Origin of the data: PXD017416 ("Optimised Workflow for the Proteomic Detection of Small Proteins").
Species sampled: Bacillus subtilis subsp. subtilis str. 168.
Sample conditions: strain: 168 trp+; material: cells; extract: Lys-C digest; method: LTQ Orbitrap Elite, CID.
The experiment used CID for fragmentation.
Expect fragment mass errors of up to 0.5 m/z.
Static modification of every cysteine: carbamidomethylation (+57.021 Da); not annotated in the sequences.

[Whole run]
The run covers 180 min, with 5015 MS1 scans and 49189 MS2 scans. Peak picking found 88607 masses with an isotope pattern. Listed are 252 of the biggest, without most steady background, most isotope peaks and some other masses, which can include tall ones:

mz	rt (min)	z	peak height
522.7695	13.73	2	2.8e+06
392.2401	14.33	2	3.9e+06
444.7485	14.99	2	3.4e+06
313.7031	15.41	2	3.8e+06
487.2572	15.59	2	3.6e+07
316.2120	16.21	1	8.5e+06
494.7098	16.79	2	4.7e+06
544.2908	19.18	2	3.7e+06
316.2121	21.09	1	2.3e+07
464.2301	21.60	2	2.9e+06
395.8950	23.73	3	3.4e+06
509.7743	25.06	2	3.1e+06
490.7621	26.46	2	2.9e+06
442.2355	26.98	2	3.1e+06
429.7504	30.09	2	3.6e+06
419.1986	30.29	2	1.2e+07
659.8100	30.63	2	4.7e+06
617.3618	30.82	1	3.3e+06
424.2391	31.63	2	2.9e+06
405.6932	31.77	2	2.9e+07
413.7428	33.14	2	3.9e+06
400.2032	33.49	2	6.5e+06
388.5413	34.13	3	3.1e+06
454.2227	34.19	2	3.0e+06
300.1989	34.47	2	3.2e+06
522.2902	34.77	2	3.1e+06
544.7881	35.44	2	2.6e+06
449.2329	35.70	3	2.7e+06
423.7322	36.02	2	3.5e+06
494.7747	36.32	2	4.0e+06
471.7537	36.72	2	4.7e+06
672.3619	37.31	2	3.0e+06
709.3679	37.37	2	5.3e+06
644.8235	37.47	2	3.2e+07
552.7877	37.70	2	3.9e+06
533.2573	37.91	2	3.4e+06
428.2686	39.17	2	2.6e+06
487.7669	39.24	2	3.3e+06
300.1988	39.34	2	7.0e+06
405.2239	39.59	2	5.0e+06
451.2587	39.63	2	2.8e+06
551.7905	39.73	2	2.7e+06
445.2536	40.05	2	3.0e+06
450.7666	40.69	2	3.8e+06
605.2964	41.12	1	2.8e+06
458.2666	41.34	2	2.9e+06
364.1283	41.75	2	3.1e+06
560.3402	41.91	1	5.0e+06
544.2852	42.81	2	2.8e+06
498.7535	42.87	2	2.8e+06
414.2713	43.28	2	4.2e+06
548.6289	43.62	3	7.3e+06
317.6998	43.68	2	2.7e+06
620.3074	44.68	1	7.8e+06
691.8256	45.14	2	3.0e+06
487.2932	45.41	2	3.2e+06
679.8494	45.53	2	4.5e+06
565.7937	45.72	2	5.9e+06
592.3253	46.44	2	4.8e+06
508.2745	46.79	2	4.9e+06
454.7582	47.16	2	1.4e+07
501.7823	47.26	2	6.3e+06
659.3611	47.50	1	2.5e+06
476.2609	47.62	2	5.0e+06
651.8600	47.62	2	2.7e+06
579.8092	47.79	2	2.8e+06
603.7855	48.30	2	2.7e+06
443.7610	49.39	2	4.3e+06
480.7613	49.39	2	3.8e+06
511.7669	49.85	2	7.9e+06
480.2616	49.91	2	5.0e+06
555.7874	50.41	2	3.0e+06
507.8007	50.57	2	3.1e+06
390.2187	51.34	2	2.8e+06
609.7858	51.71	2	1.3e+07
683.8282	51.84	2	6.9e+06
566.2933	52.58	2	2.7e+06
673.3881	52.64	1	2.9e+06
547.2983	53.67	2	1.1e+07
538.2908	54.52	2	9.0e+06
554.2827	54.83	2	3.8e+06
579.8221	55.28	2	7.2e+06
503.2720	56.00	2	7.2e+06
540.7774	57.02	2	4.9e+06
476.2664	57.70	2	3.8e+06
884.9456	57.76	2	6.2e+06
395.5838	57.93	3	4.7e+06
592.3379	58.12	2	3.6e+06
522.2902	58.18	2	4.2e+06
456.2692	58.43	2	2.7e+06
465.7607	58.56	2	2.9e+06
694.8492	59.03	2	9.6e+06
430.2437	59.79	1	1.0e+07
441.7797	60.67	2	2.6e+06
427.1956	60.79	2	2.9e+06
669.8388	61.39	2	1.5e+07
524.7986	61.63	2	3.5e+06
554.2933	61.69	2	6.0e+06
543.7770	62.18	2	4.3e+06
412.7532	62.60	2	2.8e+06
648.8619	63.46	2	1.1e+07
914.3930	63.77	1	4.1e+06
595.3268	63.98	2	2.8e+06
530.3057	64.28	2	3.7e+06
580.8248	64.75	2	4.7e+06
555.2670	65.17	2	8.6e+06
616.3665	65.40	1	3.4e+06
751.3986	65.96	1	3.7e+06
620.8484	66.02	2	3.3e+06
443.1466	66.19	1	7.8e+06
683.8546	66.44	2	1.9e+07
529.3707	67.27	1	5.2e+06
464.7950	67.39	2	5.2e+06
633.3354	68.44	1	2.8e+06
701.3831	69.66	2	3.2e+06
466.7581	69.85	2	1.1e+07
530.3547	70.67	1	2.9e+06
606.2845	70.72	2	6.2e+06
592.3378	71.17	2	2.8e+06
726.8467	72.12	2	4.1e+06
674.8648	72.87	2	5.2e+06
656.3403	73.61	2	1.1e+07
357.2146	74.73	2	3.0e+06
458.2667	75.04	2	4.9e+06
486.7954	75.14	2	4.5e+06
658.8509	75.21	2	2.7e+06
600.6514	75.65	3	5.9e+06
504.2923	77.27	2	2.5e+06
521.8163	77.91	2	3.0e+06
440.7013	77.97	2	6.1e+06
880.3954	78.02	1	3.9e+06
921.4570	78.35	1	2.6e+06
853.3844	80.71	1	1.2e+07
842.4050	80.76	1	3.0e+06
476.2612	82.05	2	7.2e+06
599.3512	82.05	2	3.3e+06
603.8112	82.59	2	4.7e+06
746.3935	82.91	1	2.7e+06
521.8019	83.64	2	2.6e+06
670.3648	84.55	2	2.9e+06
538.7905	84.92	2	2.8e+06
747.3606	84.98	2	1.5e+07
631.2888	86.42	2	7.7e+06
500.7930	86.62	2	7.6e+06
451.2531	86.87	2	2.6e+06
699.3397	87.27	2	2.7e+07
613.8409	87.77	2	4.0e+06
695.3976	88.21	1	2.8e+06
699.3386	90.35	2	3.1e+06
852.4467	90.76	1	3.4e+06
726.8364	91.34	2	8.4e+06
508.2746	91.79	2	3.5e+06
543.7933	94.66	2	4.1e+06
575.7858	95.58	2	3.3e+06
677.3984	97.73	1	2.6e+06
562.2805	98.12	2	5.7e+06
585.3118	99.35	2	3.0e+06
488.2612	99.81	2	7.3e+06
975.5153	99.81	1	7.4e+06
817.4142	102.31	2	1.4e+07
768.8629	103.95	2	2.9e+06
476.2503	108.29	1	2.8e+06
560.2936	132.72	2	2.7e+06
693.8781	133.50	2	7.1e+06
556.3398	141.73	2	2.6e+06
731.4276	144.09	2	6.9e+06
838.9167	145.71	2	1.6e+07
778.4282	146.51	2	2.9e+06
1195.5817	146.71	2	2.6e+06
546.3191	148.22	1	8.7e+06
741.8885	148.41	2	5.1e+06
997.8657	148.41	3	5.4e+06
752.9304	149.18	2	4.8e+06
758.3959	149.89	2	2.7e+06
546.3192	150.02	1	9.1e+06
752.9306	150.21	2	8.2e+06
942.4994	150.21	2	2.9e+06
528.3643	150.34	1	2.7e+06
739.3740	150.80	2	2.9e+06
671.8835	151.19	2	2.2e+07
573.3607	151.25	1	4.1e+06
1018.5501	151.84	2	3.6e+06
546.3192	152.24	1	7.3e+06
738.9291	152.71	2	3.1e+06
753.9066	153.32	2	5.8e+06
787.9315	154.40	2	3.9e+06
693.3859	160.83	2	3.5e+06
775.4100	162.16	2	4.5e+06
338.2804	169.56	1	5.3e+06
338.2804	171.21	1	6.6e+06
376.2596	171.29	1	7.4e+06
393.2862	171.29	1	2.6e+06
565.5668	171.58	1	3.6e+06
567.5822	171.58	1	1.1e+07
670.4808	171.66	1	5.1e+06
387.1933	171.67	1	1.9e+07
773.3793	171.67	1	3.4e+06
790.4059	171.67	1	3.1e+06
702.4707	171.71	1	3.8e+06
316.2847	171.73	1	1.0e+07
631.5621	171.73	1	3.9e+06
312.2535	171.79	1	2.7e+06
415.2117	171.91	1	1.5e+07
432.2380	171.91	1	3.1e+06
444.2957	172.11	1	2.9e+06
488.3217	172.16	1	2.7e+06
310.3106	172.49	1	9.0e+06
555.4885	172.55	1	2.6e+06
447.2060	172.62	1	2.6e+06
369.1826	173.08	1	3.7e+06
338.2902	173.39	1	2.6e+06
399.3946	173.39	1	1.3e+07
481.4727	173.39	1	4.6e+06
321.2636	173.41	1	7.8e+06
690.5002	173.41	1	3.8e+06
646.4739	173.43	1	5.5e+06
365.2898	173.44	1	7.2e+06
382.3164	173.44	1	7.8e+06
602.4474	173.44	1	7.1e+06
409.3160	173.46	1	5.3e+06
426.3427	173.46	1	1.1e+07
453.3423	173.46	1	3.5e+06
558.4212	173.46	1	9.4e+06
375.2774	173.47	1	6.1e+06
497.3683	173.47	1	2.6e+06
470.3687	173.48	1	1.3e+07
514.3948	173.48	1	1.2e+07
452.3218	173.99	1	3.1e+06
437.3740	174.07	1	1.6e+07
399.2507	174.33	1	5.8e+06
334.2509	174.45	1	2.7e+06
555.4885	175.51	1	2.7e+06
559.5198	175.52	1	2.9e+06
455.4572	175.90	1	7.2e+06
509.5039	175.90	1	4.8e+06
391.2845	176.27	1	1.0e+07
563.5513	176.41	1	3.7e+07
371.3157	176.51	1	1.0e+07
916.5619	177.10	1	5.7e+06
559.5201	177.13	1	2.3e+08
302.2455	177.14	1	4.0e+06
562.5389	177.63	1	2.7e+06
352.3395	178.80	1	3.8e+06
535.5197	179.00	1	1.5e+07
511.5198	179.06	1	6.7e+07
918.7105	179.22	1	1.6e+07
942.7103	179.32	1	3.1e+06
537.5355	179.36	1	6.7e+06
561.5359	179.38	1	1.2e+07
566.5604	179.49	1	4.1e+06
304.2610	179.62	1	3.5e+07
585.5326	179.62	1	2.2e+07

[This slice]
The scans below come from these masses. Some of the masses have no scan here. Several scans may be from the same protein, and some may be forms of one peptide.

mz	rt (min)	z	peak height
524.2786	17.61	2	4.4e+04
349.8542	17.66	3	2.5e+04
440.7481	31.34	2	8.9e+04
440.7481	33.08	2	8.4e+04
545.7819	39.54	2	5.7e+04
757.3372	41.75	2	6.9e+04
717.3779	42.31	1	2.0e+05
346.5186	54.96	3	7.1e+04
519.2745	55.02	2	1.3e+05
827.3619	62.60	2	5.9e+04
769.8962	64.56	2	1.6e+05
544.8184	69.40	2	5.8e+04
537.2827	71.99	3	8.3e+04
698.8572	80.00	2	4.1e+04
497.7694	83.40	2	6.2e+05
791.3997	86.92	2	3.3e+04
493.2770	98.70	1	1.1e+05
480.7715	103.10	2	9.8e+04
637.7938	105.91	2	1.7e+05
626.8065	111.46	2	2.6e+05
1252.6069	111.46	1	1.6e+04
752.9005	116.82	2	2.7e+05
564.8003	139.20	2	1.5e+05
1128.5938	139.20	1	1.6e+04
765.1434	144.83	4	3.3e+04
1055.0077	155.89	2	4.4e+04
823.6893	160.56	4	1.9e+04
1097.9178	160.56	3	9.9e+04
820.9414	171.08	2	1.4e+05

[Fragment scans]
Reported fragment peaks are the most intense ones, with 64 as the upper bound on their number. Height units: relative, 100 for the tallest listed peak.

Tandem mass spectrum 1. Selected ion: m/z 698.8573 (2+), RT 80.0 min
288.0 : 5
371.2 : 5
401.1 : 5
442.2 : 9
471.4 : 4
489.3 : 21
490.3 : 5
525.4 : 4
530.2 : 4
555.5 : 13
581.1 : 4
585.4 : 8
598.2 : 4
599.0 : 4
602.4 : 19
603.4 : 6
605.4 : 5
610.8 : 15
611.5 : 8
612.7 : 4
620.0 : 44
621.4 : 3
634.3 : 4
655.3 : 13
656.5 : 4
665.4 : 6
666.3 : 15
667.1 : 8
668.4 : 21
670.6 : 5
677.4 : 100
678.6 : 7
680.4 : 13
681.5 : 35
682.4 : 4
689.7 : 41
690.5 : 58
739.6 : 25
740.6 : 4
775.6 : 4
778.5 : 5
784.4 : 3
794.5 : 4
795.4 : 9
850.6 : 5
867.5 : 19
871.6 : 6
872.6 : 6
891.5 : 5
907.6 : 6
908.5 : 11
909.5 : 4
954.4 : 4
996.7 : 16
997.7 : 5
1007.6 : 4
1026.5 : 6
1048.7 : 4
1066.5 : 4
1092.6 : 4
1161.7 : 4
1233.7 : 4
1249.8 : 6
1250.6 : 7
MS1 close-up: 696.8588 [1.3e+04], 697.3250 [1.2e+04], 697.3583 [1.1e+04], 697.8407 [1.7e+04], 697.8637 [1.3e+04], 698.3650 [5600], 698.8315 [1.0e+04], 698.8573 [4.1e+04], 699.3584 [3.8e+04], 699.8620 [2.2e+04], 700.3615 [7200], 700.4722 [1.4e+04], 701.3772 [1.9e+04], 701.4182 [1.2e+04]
Assignments: {"y11++": 620.0, "precursor-H2O++": 689.7, "y7": 739.6, "y5": 489.3, "y6": 602.4, "y8": 867.5, "y9": 996.7, "y11-H2O++": 610.8, "y10++": 555.5, "b7": 908.5, "b6": 795.4, "y6-NH3": 585.4, "b11": 1250.6, "y6 M+1": 603.4, "b2": 288.0, "y5 M+1": 490.3, "y8-NH3": 850.6, "b6-NH3": 778.5, "b7-NH3": 891.5, "y9 M+1": 997.7, "b3": 401.1, "b7 M+1": 909.5, "b9-H2O": 1048.7, "b9": 1066.5, "y10-NH3": 1092.6, "b4": 530.2, "b10-H2O": 1161.7, "y5-H2O": 471.4, "y7 M+1": 740.6, "b11-NH3": 1233.7}
Proposed peptides:
* (+43.01)-DELEQHLGTIAK (low)
From: Chaperone protein HtpG (htpG, P46208), if the peptide is right

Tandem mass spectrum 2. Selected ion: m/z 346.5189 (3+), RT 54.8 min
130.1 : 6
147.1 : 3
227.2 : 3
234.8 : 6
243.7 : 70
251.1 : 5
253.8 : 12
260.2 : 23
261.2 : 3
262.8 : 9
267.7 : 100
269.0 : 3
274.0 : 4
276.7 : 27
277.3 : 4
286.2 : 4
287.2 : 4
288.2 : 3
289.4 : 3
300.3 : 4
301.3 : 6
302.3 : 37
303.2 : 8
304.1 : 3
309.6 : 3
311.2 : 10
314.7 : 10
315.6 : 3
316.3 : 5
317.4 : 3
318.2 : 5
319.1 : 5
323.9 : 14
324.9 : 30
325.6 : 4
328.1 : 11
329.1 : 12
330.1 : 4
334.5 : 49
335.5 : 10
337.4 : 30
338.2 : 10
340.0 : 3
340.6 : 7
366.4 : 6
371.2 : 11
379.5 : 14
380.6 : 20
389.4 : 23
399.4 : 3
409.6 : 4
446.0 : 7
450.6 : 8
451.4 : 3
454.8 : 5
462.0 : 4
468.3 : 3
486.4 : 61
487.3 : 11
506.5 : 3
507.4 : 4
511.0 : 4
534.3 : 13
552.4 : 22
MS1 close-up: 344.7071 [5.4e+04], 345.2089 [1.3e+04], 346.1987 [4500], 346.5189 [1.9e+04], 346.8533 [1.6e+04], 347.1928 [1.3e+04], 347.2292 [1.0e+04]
Assignments: {"b4-H2O++": 267.7, "y4++": 243.7, "y4": 486.4, "b4++": 276.7, "y2": 260.2, "y3": 389.4, "b4": 552.4, "b4-H2O": 534.3, "y4 M+1": 487.3, "y3-H2O": 371.2, "b3": 366.4, "y1": 147.1}
Proposed peptides:
* EHVWPELK (high)
From: UPF0738 protein YjbL (yjbL, O31610)

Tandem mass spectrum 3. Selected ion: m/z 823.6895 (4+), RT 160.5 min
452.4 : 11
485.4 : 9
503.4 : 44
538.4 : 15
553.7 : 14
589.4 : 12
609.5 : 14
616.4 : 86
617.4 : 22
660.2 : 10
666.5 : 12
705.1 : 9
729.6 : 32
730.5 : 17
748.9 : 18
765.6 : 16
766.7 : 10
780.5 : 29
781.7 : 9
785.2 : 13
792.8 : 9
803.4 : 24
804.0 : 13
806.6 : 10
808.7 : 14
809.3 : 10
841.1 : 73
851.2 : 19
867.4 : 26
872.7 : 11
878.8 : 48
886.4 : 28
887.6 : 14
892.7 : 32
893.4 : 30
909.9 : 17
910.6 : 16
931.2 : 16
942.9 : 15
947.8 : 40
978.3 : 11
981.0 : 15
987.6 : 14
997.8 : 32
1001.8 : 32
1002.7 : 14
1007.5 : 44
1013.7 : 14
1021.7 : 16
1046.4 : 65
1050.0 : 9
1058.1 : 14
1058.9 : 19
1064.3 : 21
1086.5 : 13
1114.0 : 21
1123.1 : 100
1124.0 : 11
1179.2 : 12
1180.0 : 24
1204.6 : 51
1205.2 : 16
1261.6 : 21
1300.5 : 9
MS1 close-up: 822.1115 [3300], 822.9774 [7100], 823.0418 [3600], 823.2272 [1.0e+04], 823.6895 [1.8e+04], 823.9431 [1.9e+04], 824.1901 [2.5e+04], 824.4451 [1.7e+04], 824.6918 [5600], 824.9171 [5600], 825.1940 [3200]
Assignments: {"y5": 616.4, "y28+++": 1046.4, "y17++": 1007.5, "y4": 503.4, "y25+++": 947.8, "y6": 729.6, "y7": 892.7, "y15++": 886.4, "y5 M+1": 617.4, "y6 M+1": 730.5, "y8": 1021.7, "b7": 765.6, "y16++": 942.9, "b4": 452.4, "b7 M+1": 766.7, "y4-H2O": 485.4}
Proposed peptides:
* (+43.01)-IPVVLEAGDQTIELAGLHEELEYLLENIK (very low)
From: UPF0738 protein YjbL (yjbL, O31610), if the peptide is right

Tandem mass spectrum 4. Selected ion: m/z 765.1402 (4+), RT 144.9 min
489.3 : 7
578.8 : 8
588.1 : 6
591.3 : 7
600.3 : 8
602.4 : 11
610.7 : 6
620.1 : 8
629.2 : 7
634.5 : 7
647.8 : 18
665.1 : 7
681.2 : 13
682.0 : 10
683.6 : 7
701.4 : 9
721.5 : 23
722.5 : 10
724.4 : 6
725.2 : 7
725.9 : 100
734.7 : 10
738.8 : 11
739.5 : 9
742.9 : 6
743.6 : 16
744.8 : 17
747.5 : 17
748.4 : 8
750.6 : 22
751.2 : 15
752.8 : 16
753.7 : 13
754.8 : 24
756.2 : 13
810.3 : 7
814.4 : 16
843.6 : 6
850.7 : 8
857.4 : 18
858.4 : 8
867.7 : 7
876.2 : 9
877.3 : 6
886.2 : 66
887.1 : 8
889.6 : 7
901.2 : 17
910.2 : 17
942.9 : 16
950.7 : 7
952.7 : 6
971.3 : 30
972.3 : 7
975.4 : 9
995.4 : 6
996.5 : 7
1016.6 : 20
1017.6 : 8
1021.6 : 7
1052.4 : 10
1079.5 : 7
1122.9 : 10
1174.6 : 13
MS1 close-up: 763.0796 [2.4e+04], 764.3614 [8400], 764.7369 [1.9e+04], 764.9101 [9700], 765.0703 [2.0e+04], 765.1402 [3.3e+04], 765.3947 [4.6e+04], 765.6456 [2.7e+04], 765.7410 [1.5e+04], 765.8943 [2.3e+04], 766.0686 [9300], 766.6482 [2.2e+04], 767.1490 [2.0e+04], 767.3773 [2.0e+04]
Assignments: {"y16++": 886.2, "y18++": 971.3, "y7-H2O": 721.5, "b9": 1016.6, "y18+++": 647.8, "y15++ or b23+++": 857.4, "b7": 814.4, "y17++": 942.9, "b11": 1174.6, "b14++": 738.8, "y6": 602.4, "y7-H2O M+1": 722.5, "y21++": 1122.9, "y7": 739.5, "b6": 701.4, "b18++": 975.4, "y11++": 620.1, "b5": 600.3, "b9 M+1": 1017.6, "y19++": 1021.6, "y9": 996.5, "y8": 867.7, "y5": 489.3}
Proposed peptides:
* (+43.01)-DARTLTISDTGIGMTKDELEQHLGTIAK (medium)
From: Chaperone protein HtpG (htpG, P46208), if the peptide is right

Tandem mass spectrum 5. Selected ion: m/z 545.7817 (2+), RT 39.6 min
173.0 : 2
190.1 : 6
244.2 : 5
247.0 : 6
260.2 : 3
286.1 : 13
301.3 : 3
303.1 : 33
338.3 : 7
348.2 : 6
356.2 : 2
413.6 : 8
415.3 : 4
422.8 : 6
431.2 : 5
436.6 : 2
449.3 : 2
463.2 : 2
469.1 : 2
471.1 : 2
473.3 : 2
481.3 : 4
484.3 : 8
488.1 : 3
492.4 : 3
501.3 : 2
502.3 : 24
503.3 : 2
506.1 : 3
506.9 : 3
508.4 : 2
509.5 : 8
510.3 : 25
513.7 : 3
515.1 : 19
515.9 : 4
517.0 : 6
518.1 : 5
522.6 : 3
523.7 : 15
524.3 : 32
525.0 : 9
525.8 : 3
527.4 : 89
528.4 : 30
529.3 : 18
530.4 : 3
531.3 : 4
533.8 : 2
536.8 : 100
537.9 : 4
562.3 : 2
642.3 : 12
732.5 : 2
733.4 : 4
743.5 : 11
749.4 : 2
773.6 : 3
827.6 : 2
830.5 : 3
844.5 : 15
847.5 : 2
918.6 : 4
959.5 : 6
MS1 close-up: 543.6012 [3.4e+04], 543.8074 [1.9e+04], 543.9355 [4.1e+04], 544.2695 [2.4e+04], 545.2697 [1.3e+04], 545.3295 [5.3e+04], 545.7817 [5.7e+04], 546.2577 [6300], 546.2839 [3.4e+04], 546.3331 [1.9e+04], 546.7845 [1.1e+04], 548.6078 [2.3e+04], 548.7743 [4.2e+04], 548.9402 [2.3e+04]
Assignments: {"precursor-H2O++": 536.8, "y4": 529.3, "y7": 844.5, "y5": 642.3, "y6": 743.5, "y7++": 422.8, "b3": 348.2, "y8": 959.5, "y2": 244.2, "b4-H2O": 431.2, "y3": 415.3, "y4 M+1": 530.4, "b4": 449.3, "b7": 847.5, "b5": 562.3}
Proposed peptides:
* MDTTINK(+43.01)PK (fairly high)
From: Chaperone protein HtpG (htpG, P46208)

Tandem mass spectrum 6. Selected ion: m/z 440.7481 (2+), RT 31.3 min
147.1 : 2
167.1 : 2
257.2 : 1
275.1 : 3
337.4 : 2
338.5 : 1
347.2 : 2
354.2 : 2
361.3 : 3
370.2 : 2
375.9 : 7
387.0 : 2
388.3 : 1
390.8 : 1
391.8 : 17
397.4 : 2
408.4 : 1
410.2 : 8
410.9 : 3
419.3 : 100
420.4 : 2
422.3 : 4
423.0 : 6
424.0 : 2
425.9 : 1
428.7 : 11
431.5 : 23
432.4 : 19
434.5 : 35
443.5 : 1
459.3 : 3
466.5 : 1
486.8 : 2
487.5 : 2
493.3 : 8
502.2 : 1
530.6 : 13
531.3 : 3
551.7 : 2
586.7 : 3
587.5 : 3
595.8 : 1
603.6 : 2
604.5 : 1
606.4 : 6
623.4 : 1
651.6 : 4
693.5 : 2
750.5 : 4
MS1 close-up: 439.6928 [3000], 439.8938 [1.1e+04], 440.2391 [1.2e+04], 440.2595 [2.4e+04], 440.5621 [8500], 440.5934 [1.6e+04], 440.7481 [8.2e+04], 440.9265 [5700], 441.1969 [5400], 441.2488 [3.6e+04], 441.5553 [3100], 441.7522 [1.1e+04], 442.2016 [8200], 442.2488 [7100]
Assignments: {"precursor-H2O++": 431.5, "y4": 493.3, "y7++": 375.9, "y7": 750.5, "y3": 422.3, "b5": 459.3, "b3": 275.1, "y6++": 347.2, "b4-H2O": 370.2, "y6": 693.5}
Proposed peptides:
* (+43.01)-SGSLAFKK (fairly high)
From: Chaperone protein HtpG (htpG, P46208)

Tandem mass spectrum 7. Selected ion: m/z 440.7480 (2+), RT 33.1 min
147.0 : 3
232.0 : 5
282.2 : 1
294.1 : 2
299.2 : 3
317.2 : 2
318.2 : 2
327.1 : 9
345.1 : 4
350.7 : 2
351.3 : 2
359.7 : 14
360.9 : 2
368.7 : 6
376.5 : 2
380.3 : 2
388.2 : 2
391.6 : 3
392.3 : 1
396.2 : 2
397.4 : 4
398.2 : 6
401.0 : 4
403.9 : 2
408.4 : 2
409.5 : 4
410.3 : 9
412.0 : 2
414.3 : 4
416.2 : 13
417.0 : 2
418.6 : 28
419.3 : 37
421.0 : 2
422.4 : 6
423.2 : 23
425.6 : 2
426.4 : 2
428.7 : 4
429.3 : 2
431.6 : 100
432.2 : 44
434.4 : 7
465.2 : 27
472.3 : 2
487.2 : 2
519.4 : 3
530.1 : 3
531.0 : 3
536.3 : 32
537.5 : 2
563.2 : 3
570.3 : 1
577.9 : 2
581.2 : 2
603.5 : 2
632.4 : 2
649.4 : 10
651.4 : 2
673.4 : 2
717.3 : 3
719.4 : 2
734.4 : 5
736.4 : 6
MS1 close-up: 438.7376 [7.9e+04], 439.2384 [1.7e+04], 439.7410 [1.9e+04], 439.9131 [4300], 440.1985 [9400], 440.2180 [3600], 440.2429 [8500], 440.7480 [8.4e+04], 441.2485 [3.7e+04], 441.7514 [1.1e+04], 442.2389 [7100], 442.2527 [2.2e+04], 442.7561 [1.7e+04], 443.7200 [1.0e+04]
Assignments: {"precursor-H2O++": 431.6, "y4": 536.3, "y3": 465.2, "y6-H2O++": 359.7, "b5": 416.2, "y5": 649.4, "b4-H2O": 327.1, "y6": 736.4, "y6++": 368.7, "b5-H2O": 398.2, "b7": 734.4, "b3": 232.0, "b4": 345.1, "b7-NH3": 717.3, "b6": 563.2, "y1": 147.0, "y2": 318.2, "y4 M+1": 537.5, "b5 M+1": 417.0}
Proposed peptides:
* SGSLAFK(+43.01)K (fairly high)
From: Chaperone protein HtpG (htpG, P46208)

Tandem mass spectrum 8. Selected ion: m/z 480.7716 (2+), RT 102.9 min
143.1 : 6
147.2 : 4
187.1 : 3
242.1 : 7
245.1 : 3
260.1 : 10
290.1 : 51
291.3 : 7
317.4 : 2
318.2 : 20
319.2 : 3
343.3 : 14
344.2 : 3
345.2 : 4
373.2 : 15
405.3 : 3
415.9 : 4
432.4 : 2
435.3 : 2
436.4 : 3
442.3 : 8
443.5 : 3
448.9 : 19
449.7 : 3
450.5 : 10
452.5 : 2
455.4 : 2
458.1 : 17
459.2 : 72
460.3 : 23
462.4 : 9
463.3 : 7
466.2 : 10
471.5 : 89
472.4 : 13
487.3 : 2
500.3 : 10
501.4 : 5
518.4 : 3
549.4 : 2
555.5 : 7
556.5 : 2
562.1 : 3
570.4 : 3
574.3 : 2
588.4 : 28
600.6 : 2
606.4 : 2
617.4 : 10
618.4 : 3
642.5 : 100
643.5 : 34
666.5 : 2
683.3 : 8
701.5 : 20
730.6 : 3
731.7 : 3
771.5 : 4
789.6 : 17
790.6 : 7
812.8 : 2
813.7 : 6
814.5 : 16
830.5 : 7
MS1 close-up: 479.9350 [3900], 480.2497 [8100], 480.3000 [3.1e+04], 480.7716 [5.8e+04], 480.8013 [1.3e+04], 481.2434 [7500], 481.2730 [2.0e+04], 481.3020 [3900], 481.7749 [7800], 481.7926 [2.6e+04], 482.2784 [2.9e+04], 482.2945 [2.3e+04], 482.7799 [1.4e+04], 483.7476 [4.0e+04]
Assignments: {"precursor-H2O++": 471.5, "y5": 588.4, "y4": 460.3, "y6": 701.5, "b7": 814.5, "b3": 373.2, "b2": 260.1, "y4-H2O": 442.3, "b2-H2O": 242.1, "y7": 830.5, "a3": 345.2, "y1": 147.2, "y4-H2O M+1": 443.5}
Proposed peptides:
* (+43.01)-SELQSLLK (fairly high)
From: Chaperone protein HtpG (htpG, P46208)

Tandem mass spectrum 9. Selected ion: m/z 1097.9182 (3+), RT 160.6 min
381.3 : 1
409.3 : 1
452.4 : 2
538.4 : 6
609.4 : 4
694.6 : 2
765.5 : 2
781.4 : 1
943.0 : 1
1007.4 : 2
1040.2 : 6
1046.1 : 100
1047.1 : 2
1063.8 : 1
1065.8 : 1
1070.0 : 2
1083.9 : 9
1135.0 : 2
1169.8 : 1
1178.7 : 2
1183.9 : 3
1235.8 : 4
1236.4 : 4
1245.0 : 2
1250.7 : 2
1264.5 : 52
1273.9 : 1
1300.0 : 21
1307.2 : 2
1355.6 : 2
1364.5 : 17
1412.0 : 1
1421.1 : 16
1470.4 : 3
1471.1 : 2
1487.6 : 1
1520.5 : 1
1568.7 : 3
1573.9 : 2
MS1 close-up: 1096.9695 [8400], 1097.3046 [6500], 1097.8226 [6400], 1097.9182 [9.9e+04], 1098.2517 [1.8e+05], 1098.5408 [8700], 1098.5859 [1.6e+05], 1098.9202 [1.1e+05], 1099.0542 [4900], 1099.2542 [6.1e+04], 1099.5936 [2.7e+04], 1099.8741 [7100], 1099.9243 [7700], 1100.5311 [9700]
Assignments: {"y28+++": 1046.1, "y22++": 1264.5, "y23++": 1300.0, "y24++": 1364.5, "y25++": 1421.1, "y21++": 1235.8, "y28++": 1568.7, "y26++": 1470.4, "b7": 765.5, "b4": 452.4}
Proposed peptides:
* (+43.01)-IPVVLEAGDQTIELAGLHEELEYLLENIK (low)
From: UPF0738 protein YjbL (yjbL, O31610), if the peptide is right

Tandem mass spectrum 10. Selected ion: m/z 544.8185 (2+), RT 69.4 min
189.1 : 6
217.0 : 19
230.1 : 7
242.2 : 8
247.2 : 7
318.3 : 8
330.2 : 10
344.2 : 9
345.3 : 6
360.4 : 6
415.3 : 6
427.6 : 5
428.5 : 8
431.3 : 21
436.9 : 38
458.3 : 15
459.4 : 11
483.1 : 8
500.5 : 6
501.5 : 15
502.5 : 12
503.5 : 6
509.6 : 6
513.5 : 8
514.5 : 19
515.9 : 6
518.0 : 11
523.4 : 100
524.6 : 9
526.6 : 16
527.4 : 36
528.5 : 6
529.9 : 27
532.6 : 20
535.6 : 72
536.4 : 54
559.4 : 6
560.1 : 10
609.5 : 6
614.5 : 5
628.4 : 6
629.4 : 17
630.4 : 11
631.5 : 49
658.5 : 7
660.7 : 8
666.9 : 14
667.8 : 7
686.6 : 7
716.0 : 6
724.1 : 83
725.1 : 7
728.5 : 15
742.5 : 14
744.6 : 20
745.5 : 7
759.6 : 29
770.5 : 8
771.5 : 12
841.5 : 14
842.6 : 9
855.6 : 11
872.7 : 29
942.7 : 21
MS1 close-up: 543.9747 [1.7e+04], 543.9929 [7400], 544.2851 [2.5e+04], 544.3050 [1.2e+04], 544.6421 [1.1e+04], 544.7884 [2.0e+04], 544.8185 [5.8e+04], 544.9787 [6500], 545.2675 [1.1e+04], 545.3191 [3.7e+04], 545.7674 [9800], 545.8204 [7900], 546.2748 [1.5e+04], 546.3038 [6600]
Assignments: {"precursor-H2O++": 535.6, "y5": 631.5, "y7++": 436.9, "b5-H2O or y4-NH3": 527.4, "y6": 759.6, "y7": 872.7, "b8": 942.7, "y3": 431.3, "b2": 217.0, "y8++": 501.5, "b4": 458.3, "y6-NH3": 742.5, "b7": 771.5, "y7-NH3": 855.6, "b3": 330.2, "y2": 318.3, "b6": 658.5, "a2": 189.1, "y5-NH3": 614.5}
Proposed peptides:
* SELQSLLK(+43.01)K (fairly high)
From: Chaperone protein HtpG (htpG, P46208)

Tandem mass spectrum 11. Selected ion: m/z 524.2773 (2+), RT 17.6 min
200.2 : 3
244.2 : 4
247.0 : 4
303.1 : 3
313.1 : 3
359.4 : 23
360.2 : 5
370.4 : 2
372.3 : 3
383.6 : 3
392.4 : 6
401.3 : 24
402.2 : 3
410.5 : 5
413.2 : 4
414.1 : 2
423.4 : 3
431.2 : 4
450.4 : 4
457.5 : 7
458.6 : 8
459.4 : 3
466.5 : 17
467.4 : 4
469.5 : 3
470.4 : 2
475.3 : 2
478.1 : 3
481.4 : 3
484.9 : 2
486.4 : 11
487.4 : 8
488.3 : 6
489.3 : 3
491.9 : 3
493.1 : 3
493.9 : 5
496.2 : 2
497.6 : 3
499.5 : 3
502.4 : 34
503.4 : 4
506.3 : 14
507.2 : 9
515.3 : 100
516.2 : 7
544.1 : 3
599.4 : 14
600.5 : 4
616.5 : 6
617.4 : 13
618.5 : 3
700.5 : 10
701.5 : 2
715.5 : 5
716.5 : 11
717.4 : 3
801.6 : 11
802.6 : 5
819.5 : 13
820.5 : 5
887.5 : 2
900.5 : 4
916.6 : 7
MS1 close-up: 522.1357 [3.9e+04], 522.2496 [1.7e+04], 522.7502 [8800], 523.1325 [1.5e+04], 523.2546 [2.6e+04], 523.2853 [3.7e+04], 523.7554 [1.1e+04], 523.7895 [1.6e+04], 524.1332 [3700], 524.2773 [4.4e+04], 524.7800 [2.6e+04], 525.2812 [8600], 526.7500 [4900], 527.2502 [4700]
Against scan 5, the neutral mass is about 43.01 Da lighter. The peaks in common include that scan's y2. Moved by the same mass: scan 5's y3 to 372.3, y4 to 486.4, y5 to 599.4, y6 to 700.5, y7 to 801.6.
Assignments: {"precursor-H2O++": 515.3, "y7++": 401.3, "y5": 599.4, "y4": 486.4, "y7": 801.6, "y6": 700.5, "y8": 916.6, "y7 M+1": 802.6, "b4-H2O": 431.2, "y5 M+1": 600.5, "y2": 244.2, "y3": 372.3, "y6 M+1": 701.5}
Proposed peptides:
* MDTTINKPK (high)
From: Chaperone protein HtpG (htpG, P46208)

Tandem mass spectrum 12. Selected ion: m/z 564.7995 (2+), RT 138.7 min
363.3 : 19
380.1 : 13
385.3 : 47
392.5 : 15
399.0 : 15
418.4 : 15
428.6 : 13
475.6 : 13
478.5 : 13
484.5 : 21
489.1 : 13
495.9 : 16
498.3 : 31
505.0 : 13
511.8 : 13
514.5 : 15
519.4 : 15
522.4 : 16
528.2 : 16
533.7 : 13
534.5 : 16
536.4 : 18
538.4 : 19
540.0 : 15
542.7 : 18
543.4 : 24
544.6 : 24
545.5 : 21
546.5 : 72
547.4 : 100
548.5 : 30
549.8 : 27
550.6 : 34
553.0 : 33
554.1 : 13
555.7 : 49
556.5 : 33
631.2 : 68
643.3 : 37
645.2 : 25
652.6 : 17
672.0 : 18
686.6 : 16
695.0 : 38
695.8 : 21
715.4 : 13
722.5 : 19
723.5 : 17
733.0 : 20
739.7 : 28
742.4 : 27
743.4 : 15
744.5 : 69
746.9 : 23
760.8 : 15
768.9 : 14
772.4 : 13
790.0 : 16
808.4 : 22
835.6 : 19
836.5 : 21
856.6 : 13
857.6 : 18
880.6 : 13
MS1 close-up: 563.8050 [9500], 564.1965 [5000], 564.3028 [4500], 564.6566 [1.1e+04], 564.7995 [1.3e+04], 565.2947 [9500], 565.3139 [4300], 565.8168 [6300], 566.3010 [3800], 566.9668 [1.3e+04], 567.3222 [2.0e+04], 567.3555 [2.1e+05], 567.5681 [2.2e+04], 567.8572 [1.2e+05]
Assignments: {"y6": 744.5, "y5": 631.2, "precursor-H2O++": 555.7, "b3": 385.3, "b4": 498.3, "b6": 808.4, "y7": 857.6}
Proposed peptides:
* (+43.01)-DLLLFYSSK (fairly high)
From: Chaperone protein HtpG (htpG, P46208)

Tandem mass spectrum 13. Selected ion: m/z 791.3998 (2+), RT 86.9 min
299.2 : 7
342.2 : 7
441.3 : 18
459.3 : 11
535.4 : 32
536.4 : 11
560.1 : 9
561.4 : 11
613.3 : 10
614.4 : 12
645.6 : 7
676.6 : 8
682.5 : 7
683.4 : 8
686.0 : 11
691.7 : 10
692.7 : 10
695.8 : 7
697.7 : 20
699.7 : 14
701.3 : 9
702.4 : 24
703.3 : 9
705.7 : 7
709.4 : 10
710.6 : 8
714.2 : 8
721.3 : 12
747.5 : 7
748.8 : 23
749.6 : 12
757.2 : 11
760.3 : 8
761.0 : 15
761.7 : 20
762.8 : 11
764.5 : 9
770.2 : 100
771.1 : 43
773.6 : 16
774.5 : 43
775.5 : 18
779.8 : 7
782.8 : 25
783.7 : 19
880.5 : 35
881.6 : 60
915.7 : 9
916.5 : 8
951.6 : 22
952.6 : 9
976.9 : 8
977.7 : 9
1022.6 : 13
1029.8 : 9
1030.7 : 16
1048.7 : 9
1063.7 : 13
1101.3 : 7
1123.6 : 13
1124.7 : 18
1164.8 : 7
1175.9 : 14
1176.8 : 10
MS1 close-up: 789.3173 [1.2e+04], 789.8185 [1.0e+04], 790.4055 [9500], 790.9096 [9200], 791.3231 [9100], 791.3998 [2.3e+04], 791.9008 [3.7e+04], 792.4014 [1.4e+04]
Assignments: {"y7": 880.5, "y4": 535.4, "b7": 702.4, "y8": 951.6, "b4-H2O": 441.3, "y10": 1123.6, "y9": 1022.6, "b6-NH3": 614.4, "b4": 459.3, "y4 M+1": 536.4, "b6-H2O": 613.3, "y8 M+1": 952.6, "b7 M+1": 703.3, "y13-H2O++": 710.6, "b3-H2O": 342.2, "y5": 682.5}
Proposed peptides:
* (+43.01)-TNTVTAAPTFPQYK (medium)
From: Histidinol-phosphate aminotransferase (hisC, P17731), if the peptide is right

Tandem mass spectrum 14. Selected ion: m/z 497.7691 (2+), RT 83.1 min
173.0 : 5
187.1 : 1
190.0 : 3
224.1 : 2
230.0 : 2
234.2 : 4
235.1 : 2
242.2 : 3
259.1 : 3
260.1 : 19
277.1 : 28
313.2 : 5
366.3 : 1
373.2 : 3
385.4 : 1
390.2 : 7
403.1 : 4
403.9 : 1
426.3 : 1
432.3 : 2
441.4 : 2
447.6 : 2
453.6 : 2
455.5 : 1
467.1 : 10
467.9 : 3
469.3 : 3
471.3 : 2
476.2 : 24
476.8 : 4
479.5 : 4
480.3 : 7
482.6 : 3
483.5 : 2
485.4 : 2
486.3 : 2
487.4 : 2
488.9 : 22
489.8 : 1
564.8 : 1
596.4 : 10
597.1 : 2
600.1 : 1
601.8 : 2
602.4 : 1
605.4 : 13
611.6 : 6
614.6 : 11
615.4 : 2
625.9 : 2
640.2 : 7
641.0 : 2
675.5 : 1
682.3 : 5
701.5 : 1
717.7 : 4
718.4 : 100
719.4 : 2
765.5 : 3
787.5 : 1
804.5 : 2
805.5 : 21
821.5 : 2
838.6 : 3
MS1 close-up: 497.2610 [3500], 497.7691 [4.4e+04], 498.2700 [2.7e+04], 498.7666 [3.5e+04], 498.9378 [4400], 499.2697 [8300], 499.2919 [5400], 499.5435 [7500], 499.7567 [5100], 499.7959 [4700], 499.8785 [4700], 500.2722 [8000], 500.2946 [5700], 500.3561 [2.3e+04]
Assignments: no ion series assigned
Proposed peptides: no reliable match

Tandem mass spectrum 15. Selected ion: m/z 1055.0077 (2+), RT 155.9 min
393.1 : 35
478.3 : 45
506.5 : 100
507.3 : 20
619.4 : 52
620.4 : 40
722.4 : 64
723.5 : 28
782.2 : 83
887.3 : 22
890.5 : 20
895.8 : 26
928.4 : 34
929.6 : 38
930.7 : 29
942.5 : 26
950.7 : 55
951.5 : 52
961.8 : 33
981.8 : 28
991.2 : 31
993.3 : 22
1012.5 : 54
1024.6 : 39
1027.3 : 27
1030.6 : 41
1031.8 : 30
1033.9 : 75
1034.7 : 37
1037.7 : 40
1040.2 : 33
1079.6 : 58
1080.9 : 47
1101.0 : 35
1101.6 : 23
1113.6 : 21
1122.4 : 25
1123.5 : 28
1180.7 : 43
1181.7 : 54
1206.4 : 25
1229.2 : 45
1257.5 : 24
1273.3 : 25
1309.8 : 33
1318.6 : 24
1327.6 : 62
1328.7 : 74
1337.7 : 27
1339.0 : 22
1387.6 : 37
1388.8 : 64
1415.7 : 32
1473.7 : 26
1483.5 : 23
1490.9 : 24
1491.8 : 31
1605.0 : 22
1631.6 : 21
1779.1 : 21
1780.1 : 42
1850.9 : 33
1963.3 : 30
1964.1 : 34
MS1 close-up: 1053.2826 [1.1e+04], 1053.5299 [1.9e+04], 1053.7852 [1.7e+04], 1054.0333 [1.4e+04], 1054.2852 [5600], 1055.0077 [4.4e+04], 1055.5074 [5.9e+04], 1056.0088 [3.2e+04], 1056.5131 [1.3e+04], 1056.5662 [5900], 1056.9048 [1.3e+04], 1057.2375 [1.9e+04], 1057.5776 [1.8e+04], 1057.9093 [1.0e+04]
Assignments: {"b4": 506.5, "b6": 782.2, "y6": 722.4, "y11": 1327.6, "y9": 1079.6, "y8": 950.7, "b8-H2O": 1012.5, "b5": 619.4, "y4": 478.3, "y10": 1180.7, "b8": 1030.6, "b7": 929.6, "b11": 1387.6, "b3": 393.1, "y6 M+1": 723.5, "y12-NH3": 1473.7, "y12": 1490.9, "b13": 1631.6, "b4 M+1": 507.3}
Proposed peptides:
* (+43.01)-GYEILYFTEDIDEFAIK (fairly high)
From: Chaperone protein HtpG (htpG, P46208)

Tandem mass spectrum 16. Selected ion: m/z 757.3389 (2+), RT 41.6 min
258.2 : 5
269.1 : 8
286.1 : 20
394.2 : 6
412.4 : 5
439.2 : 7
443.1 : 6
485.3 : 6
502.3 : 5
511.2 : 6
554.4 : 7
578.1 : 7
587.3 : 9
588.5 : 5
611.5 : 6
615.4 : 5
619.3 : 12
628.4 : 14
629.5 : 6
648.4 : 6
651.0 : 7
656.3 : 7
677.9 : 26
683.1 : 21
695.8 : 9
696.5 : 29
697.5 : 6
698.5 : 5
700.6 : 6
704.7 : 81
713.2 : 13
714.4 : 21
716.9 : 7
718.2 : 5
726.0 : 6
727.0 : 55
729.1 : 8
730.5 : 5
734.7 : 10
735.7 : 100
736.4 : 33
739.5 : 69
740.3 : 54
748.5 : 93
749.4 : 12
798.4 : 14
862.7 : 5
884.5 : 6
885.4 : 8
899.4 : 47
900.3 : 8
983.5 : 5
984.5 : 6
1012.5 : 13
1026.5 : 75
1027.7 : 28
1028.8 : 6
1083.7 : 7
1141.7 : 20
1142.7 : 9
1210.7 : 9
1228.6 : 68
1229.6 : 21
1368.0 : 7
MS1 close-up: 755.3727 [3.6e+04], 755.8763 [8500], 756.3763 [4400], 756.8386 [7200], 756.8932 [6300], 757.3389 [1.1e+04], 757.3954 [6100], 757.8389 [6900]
Assignments: {"precursor-H2O++": 748.5, "y10": 1228.6, "y7": 899.4, "y10 M+1": 1229.6, "y5": 683.1, "b2": 286.1, "y9": 1141.7, "y6": 798.4, "y8": 1012.5, "y9 M+1": 1142.7, "a5": 587.3, "y7 M+1": 900.3, "b2-NH3": 269.1, "y3": 439.2, "y4": 554.4, "b4-NH3": 485.3, "y11++": 700.6, "b4": 502.3, "b5": 615.4}
Proposed peptides:
* NK(+43.01)SELTDEDYEK (medium)
* (+43.01)-NKSELTDEDYEK (very low)
The fragments leave the site open.
From: Chaperone protein HtpG (htpG, P46208)

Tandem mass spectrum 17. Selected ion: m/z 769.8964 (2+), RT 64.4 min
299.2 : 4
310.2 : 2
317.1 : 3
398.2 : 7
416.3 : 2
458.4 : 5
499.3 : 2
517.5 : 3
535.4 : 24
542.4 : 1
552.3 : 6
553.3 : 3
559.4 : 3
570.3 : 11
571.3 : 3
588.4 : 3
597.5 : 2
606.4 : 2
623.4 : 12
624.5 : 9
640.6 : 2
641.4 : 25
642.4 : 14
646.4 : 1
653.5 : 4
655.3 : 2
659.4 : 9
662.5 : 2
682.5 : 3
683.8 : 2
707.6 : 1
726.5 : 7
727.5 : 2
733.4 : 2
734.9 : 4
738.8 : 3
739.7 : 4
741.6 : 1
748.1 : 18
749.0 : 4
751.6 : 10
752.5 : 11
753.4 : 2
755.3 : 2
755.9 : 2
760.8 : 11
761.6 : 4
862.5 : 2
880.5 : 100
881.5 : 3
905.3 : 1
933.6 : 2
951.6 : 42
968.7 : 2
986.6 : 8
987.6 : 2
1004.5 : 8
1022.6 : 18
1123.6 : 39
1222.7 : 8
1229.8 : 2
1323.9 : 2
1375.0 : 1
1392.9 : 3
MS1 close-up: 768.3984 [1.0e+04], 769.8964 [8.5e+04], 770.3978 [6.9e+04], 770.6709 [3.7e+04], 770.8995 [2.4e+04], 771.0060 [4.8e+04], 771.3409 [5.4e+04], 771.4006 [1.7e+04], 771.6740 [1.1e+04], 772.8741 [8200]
Assignments: {"y7": 880.5, "y8": 951.6, "y10": 1123.6, "b7-H2O": 641.4, "y4": 535.4, "y9": 1022.6, "precursor-H2O++": 760.8, "b6-H2O": 570.3, "b7": 659.4, "b10": 1004.5, "y11": 1222.7, "b10-H2O": 986.6, "b4-H2O": 398.2, "b3-H2O": 299.2, "y12-H2O++": 653.5, "b3": 317.1, "y5": 682.5, "y7 M+1": 881.5, "b6": 588.4, "b13": 1392.9, "b5-H2O": 499.3, "b12": 1229.8, "b4": 416.3, "y7-H2O": 862.5, "y2": 310.2}
Proposed peptides:
* TNTVTAAPTFPQYK (high)
From: Histidinol-phosphate aminotransferase (hisC, P17731)

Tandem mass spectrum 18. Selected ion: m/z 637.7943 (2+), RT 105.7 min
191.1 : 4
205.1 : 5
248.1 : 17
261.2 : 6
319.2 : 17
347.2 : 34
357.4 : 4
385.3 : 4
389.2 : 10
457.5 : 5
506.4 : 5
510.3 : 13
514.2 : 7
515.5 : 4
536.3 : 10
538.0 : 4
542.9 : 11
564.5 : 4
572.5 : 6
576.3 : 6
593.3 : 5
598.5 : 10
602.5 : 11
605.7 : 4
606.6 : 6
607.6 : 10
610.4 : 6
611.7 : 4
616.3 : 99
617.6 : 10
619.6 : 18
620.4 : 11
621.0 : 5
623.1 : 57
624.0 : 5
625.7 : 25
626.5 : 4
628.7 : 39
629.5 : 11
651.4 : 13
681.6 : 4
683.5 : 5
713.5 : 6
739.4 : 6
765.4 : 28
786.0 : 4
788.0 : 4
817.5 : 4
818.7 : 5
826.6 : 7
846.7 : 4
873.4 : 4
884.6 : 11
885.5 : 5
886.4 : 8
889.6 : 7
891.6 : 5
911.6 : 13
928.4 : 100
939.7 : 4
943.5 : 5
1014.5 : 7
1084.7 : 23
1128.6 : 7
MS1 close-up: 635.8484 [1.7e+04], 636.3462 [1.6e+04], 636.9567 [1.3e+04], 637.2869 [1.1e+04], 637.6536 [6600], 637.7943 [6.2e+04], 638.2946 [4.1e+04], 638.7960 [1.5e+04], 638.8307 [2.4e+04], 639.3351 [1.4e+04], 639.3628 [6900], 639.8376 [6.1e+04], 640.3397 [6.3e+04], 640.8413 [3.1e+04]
Assignments: {"y8": 928.4, "precursor-H2O++": 628.7, "b3": 347.2, "y7": 765.4, "a3": 319.2, "b2": 248.1, "b4": 510.3, "y6": 651.4, "y10++": 542.9, "y4": 389.2, "y5": 536.3, "b7": 886.4, "b9": 1014.5, "y9++": 514.2, "b10": 1128.6, "b6": 739.4, "y2": 261.2, "b8": 943.5, "b1": 191.1}
Proposed peptides:
* (+43.01)-FGVYNDFGANK (fairly high)
From: Chaperone protein HtpG (htpG, P46208)

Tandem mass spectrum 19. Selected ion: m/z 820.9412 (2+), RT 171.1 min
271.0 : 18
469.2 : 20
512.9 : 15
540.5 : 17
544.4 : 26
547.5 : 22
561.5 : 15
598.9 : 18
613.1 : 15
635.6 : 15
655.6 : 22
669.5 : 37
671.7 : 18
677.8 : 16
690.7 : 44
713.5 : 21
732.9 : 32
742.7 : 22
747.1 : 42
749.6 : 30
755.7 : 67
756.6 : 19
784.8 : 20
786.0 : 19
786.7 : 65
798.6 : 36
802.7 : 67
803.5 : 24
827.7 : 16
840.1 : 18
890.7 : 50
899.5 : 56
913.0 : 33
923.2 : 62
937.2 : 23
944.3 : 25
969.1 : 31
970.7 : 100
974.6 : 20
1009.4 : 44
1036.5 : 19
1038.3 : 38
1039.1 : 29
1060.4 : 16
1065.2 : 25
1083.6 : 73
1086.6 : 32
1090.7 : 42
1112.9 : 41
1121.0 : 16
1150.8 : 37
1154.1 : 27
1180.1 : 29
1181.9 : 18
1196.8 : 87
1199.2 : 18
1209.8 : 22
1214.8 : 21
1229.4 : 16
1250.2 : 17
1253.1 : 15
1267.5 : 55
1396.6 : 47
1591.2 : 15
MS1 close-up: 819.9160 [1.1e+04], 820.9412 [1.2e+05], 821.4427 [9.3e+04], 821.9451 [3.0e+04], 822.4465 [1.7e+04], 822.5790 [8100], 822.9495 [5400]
Assignments: {"b8": 970.7, "b10": 1196.8, "b9": 1083.6, "b7": 899.5, "b11": 1267.5, "b12": 1396.6, "y9": 969.1, "b4": 544.4, "y7": 742.7, "y6": 671.7, "y5-H2O": 540.5}
Proposed peptides:
* (+43.01)-EQNEEILAILAEIL (fairly high)
From: Histidinol-phosphate aminotransferase (hisC, P17731)

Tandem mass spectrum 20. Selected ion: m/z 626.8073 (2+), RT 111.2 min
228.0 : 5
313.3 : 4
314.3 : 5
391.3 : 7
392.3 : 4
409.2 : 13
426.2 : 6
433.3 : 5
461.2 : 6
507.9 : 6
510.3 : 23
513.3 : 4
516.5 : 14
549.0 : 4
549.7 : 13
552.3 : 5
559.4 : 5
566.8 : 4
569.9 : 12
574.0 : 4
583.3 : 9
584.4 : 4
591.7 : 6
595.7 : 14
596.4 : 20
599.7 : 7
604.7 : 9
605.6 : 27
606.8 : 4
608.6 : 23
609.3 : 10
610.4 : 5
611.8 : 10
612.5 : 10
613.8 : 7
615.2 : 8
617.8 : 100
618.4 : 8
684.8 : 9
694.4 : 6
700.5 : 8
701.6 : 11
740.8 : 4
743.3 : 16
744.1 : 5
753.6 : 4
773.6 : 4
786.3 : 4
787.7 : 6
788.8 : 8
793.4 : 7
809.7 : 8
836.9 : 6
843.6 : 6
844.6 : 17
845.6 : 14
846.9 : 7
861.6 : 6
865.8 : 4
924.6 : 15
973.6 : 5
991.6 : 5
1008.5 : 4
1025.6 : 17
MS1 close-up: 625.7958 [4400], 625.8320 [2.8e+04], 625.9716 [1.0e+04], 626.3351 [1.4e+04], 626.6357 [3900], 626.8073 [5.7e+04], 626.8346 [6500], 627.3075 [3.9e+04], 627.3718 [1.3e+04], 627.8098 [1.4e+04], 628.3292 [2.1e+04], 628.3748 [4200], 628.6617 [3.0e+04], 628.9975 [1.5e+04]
Assignments: {"precursor-H2O++": 617.8, "y4": 510.3, "b8": 844.6, "y9": 1025.6, "b7": 743.3, "y8": 924.6, "y3": 409.2, "y10++": 569.9, "y7": 809.7, "y3-H2O": 391.3, "y6": 694.4, "b4-H2O": 426.2, "b9": 991.6, "b5": 559.4, "b9-H2O": 973.6, "y9-NH3": 1008.5}
Proposed peptides:
* (+43.01)-ALTDDALTFDK (fairly high)
From: Chaperone protein HtpG (htpG, P46208)

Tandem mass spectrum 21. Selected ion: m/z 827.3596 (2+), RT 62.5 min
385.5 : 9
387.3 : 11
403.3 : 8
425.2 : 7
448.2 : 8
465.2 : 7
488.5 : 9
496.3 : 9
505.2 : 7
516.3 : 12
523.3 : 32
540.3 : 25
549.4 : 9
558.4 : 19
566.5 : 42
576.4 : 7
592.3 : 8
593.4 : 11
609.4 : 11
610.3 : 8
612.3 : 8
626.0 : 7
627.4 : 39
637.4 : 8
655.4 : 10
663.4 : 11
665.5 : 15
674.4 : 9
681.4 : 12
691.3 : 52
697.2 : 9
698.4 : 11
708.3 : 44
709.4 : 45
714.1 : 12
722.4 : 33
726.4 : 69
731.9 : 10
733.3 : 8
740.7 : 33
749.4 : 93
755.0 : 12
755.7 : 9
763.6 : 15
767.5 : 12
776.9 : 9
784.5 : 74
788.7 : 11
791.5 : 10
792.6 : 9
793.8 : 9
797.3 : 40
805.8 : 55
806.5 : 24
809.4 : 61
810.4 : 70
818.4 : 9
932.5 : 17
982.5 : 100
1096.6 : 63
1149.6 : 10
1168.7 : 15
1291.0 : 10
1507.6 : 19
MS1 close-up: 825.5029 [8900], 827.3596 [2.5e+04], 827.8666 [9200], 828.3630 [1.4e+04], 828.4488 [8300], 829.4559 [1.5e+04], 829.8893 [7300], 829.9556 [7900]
Assignments: {"y9": 982.5, "y14++": 749.4, "y10": 1096.6, "y7": 722.4, "b5-H2O": 540.3, "b5": 558.4, "b14": 1507.6, "b8": 932.5, "y6": 665.5, "y13++": 714.1, "b10": 1149.6, "b6-NH3": 655.4, "precursor-H2O++": 818.4, "y5": 505.2}
Proposed peptides:
* (+43.01)-LASNENPYGCSEAAK (medium)
From: Histidinol-phosphate aminotransferase (hisC, P17731), if the peptide is right

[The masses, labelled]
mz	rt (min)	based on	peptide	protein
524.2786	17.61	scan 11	MDTTINKPK	htpG
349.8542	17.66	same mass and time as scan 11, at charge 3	MDTTINKPK	htpG
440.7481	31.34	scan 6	(+43.01)-SGSLAFKK	htpG
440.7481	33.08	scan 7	SGSLAFK(+43.01)K	htpG
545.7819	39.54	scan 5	MDTTINK(+43.01)PK	htpG
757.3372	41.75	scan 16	NK(+43.01)SELTDEDYEK (site uncertain)	htpG
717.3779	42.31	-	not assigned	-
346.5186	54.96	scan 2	EHVWPELK	yjbL
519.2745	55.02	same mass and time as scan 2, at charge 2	EHVWPELK	yjbL
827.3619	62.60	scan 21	(+43.01)-LASNENPYGCSEAAK (uncertain)	hisC, if the peptide is right
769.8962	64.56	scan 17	TNTVTAAPTFPQYK	hisC
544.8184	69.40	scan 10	SELQSLLK(+43.01)K	htpG
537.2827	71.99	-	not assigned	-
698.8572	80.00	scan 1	(+43.01)-DELEQHLGTIAK (uncertain)	htpG, if the peptide is right
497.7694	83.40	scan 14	not assigned	-
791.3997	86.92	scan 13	(+43.01)-TNTVTAAPTFPQYK (uncertain)	hisC, if the peptide is right
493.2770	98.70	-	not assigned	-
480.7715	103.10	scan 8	(+43.01)-SELQSLLK	htpG
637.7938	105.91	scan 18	(+43.01)-FGVYNDFGANK	htpG
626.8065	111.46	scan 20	(+43.01)-ALTDDALTFDK	htpG
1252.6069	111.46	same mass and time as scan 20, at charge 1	(+43.01)-ALTDDALTFDK	htpG
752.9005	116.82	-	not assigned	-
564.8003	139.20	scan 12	(+43.01)-DLLLFYSSK	htpG
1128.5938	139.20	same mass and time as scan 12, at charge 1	(+43.01)-DLLLFYSSK	htpG
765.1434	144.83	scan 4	(+43.01)-DARTLTISDTGIGMTKDELEQHLGTIAK (uncertain)	htpG, if the peptide is right
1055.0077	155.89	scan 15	(+43.01)-GYEILYFTEDIDEFAIK	htpG
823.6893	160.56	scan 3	(+43.01)-IPVVLEAGDQTIELAGLHEELEYLLENIK (only a guess)	yjbL, if the peptide is right
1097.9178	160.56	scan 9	(+43.01)-IPVVLEAGDQTIELAGLHEELEYLLENIK (only a guess)	yjbL, if the peptide is right
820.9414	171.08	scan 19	(+43.01)-EQNEEILAILAEIL	hisC

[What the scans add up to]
- Scans 5, 6, 7, 8, 10, 11, 12, 15, 16, 18 and 20: 9 peptides of Chaperone protein HtpG (htpG, P46208). These scans cover residues 47-57, 97-104, 208-216, 242-253, 363-371, 389-399, 404-412 and 457-473 of its 626 residues. Scans 1 and 4 may belong here too.
- Scans 17 and 19: 2 peptides of Histidinol-phosphate aminotransferase (hisC, P17731). These scans cover residues 106-119 and 347-360 of its 360 residues. Scans 13 and 21 may belong here too.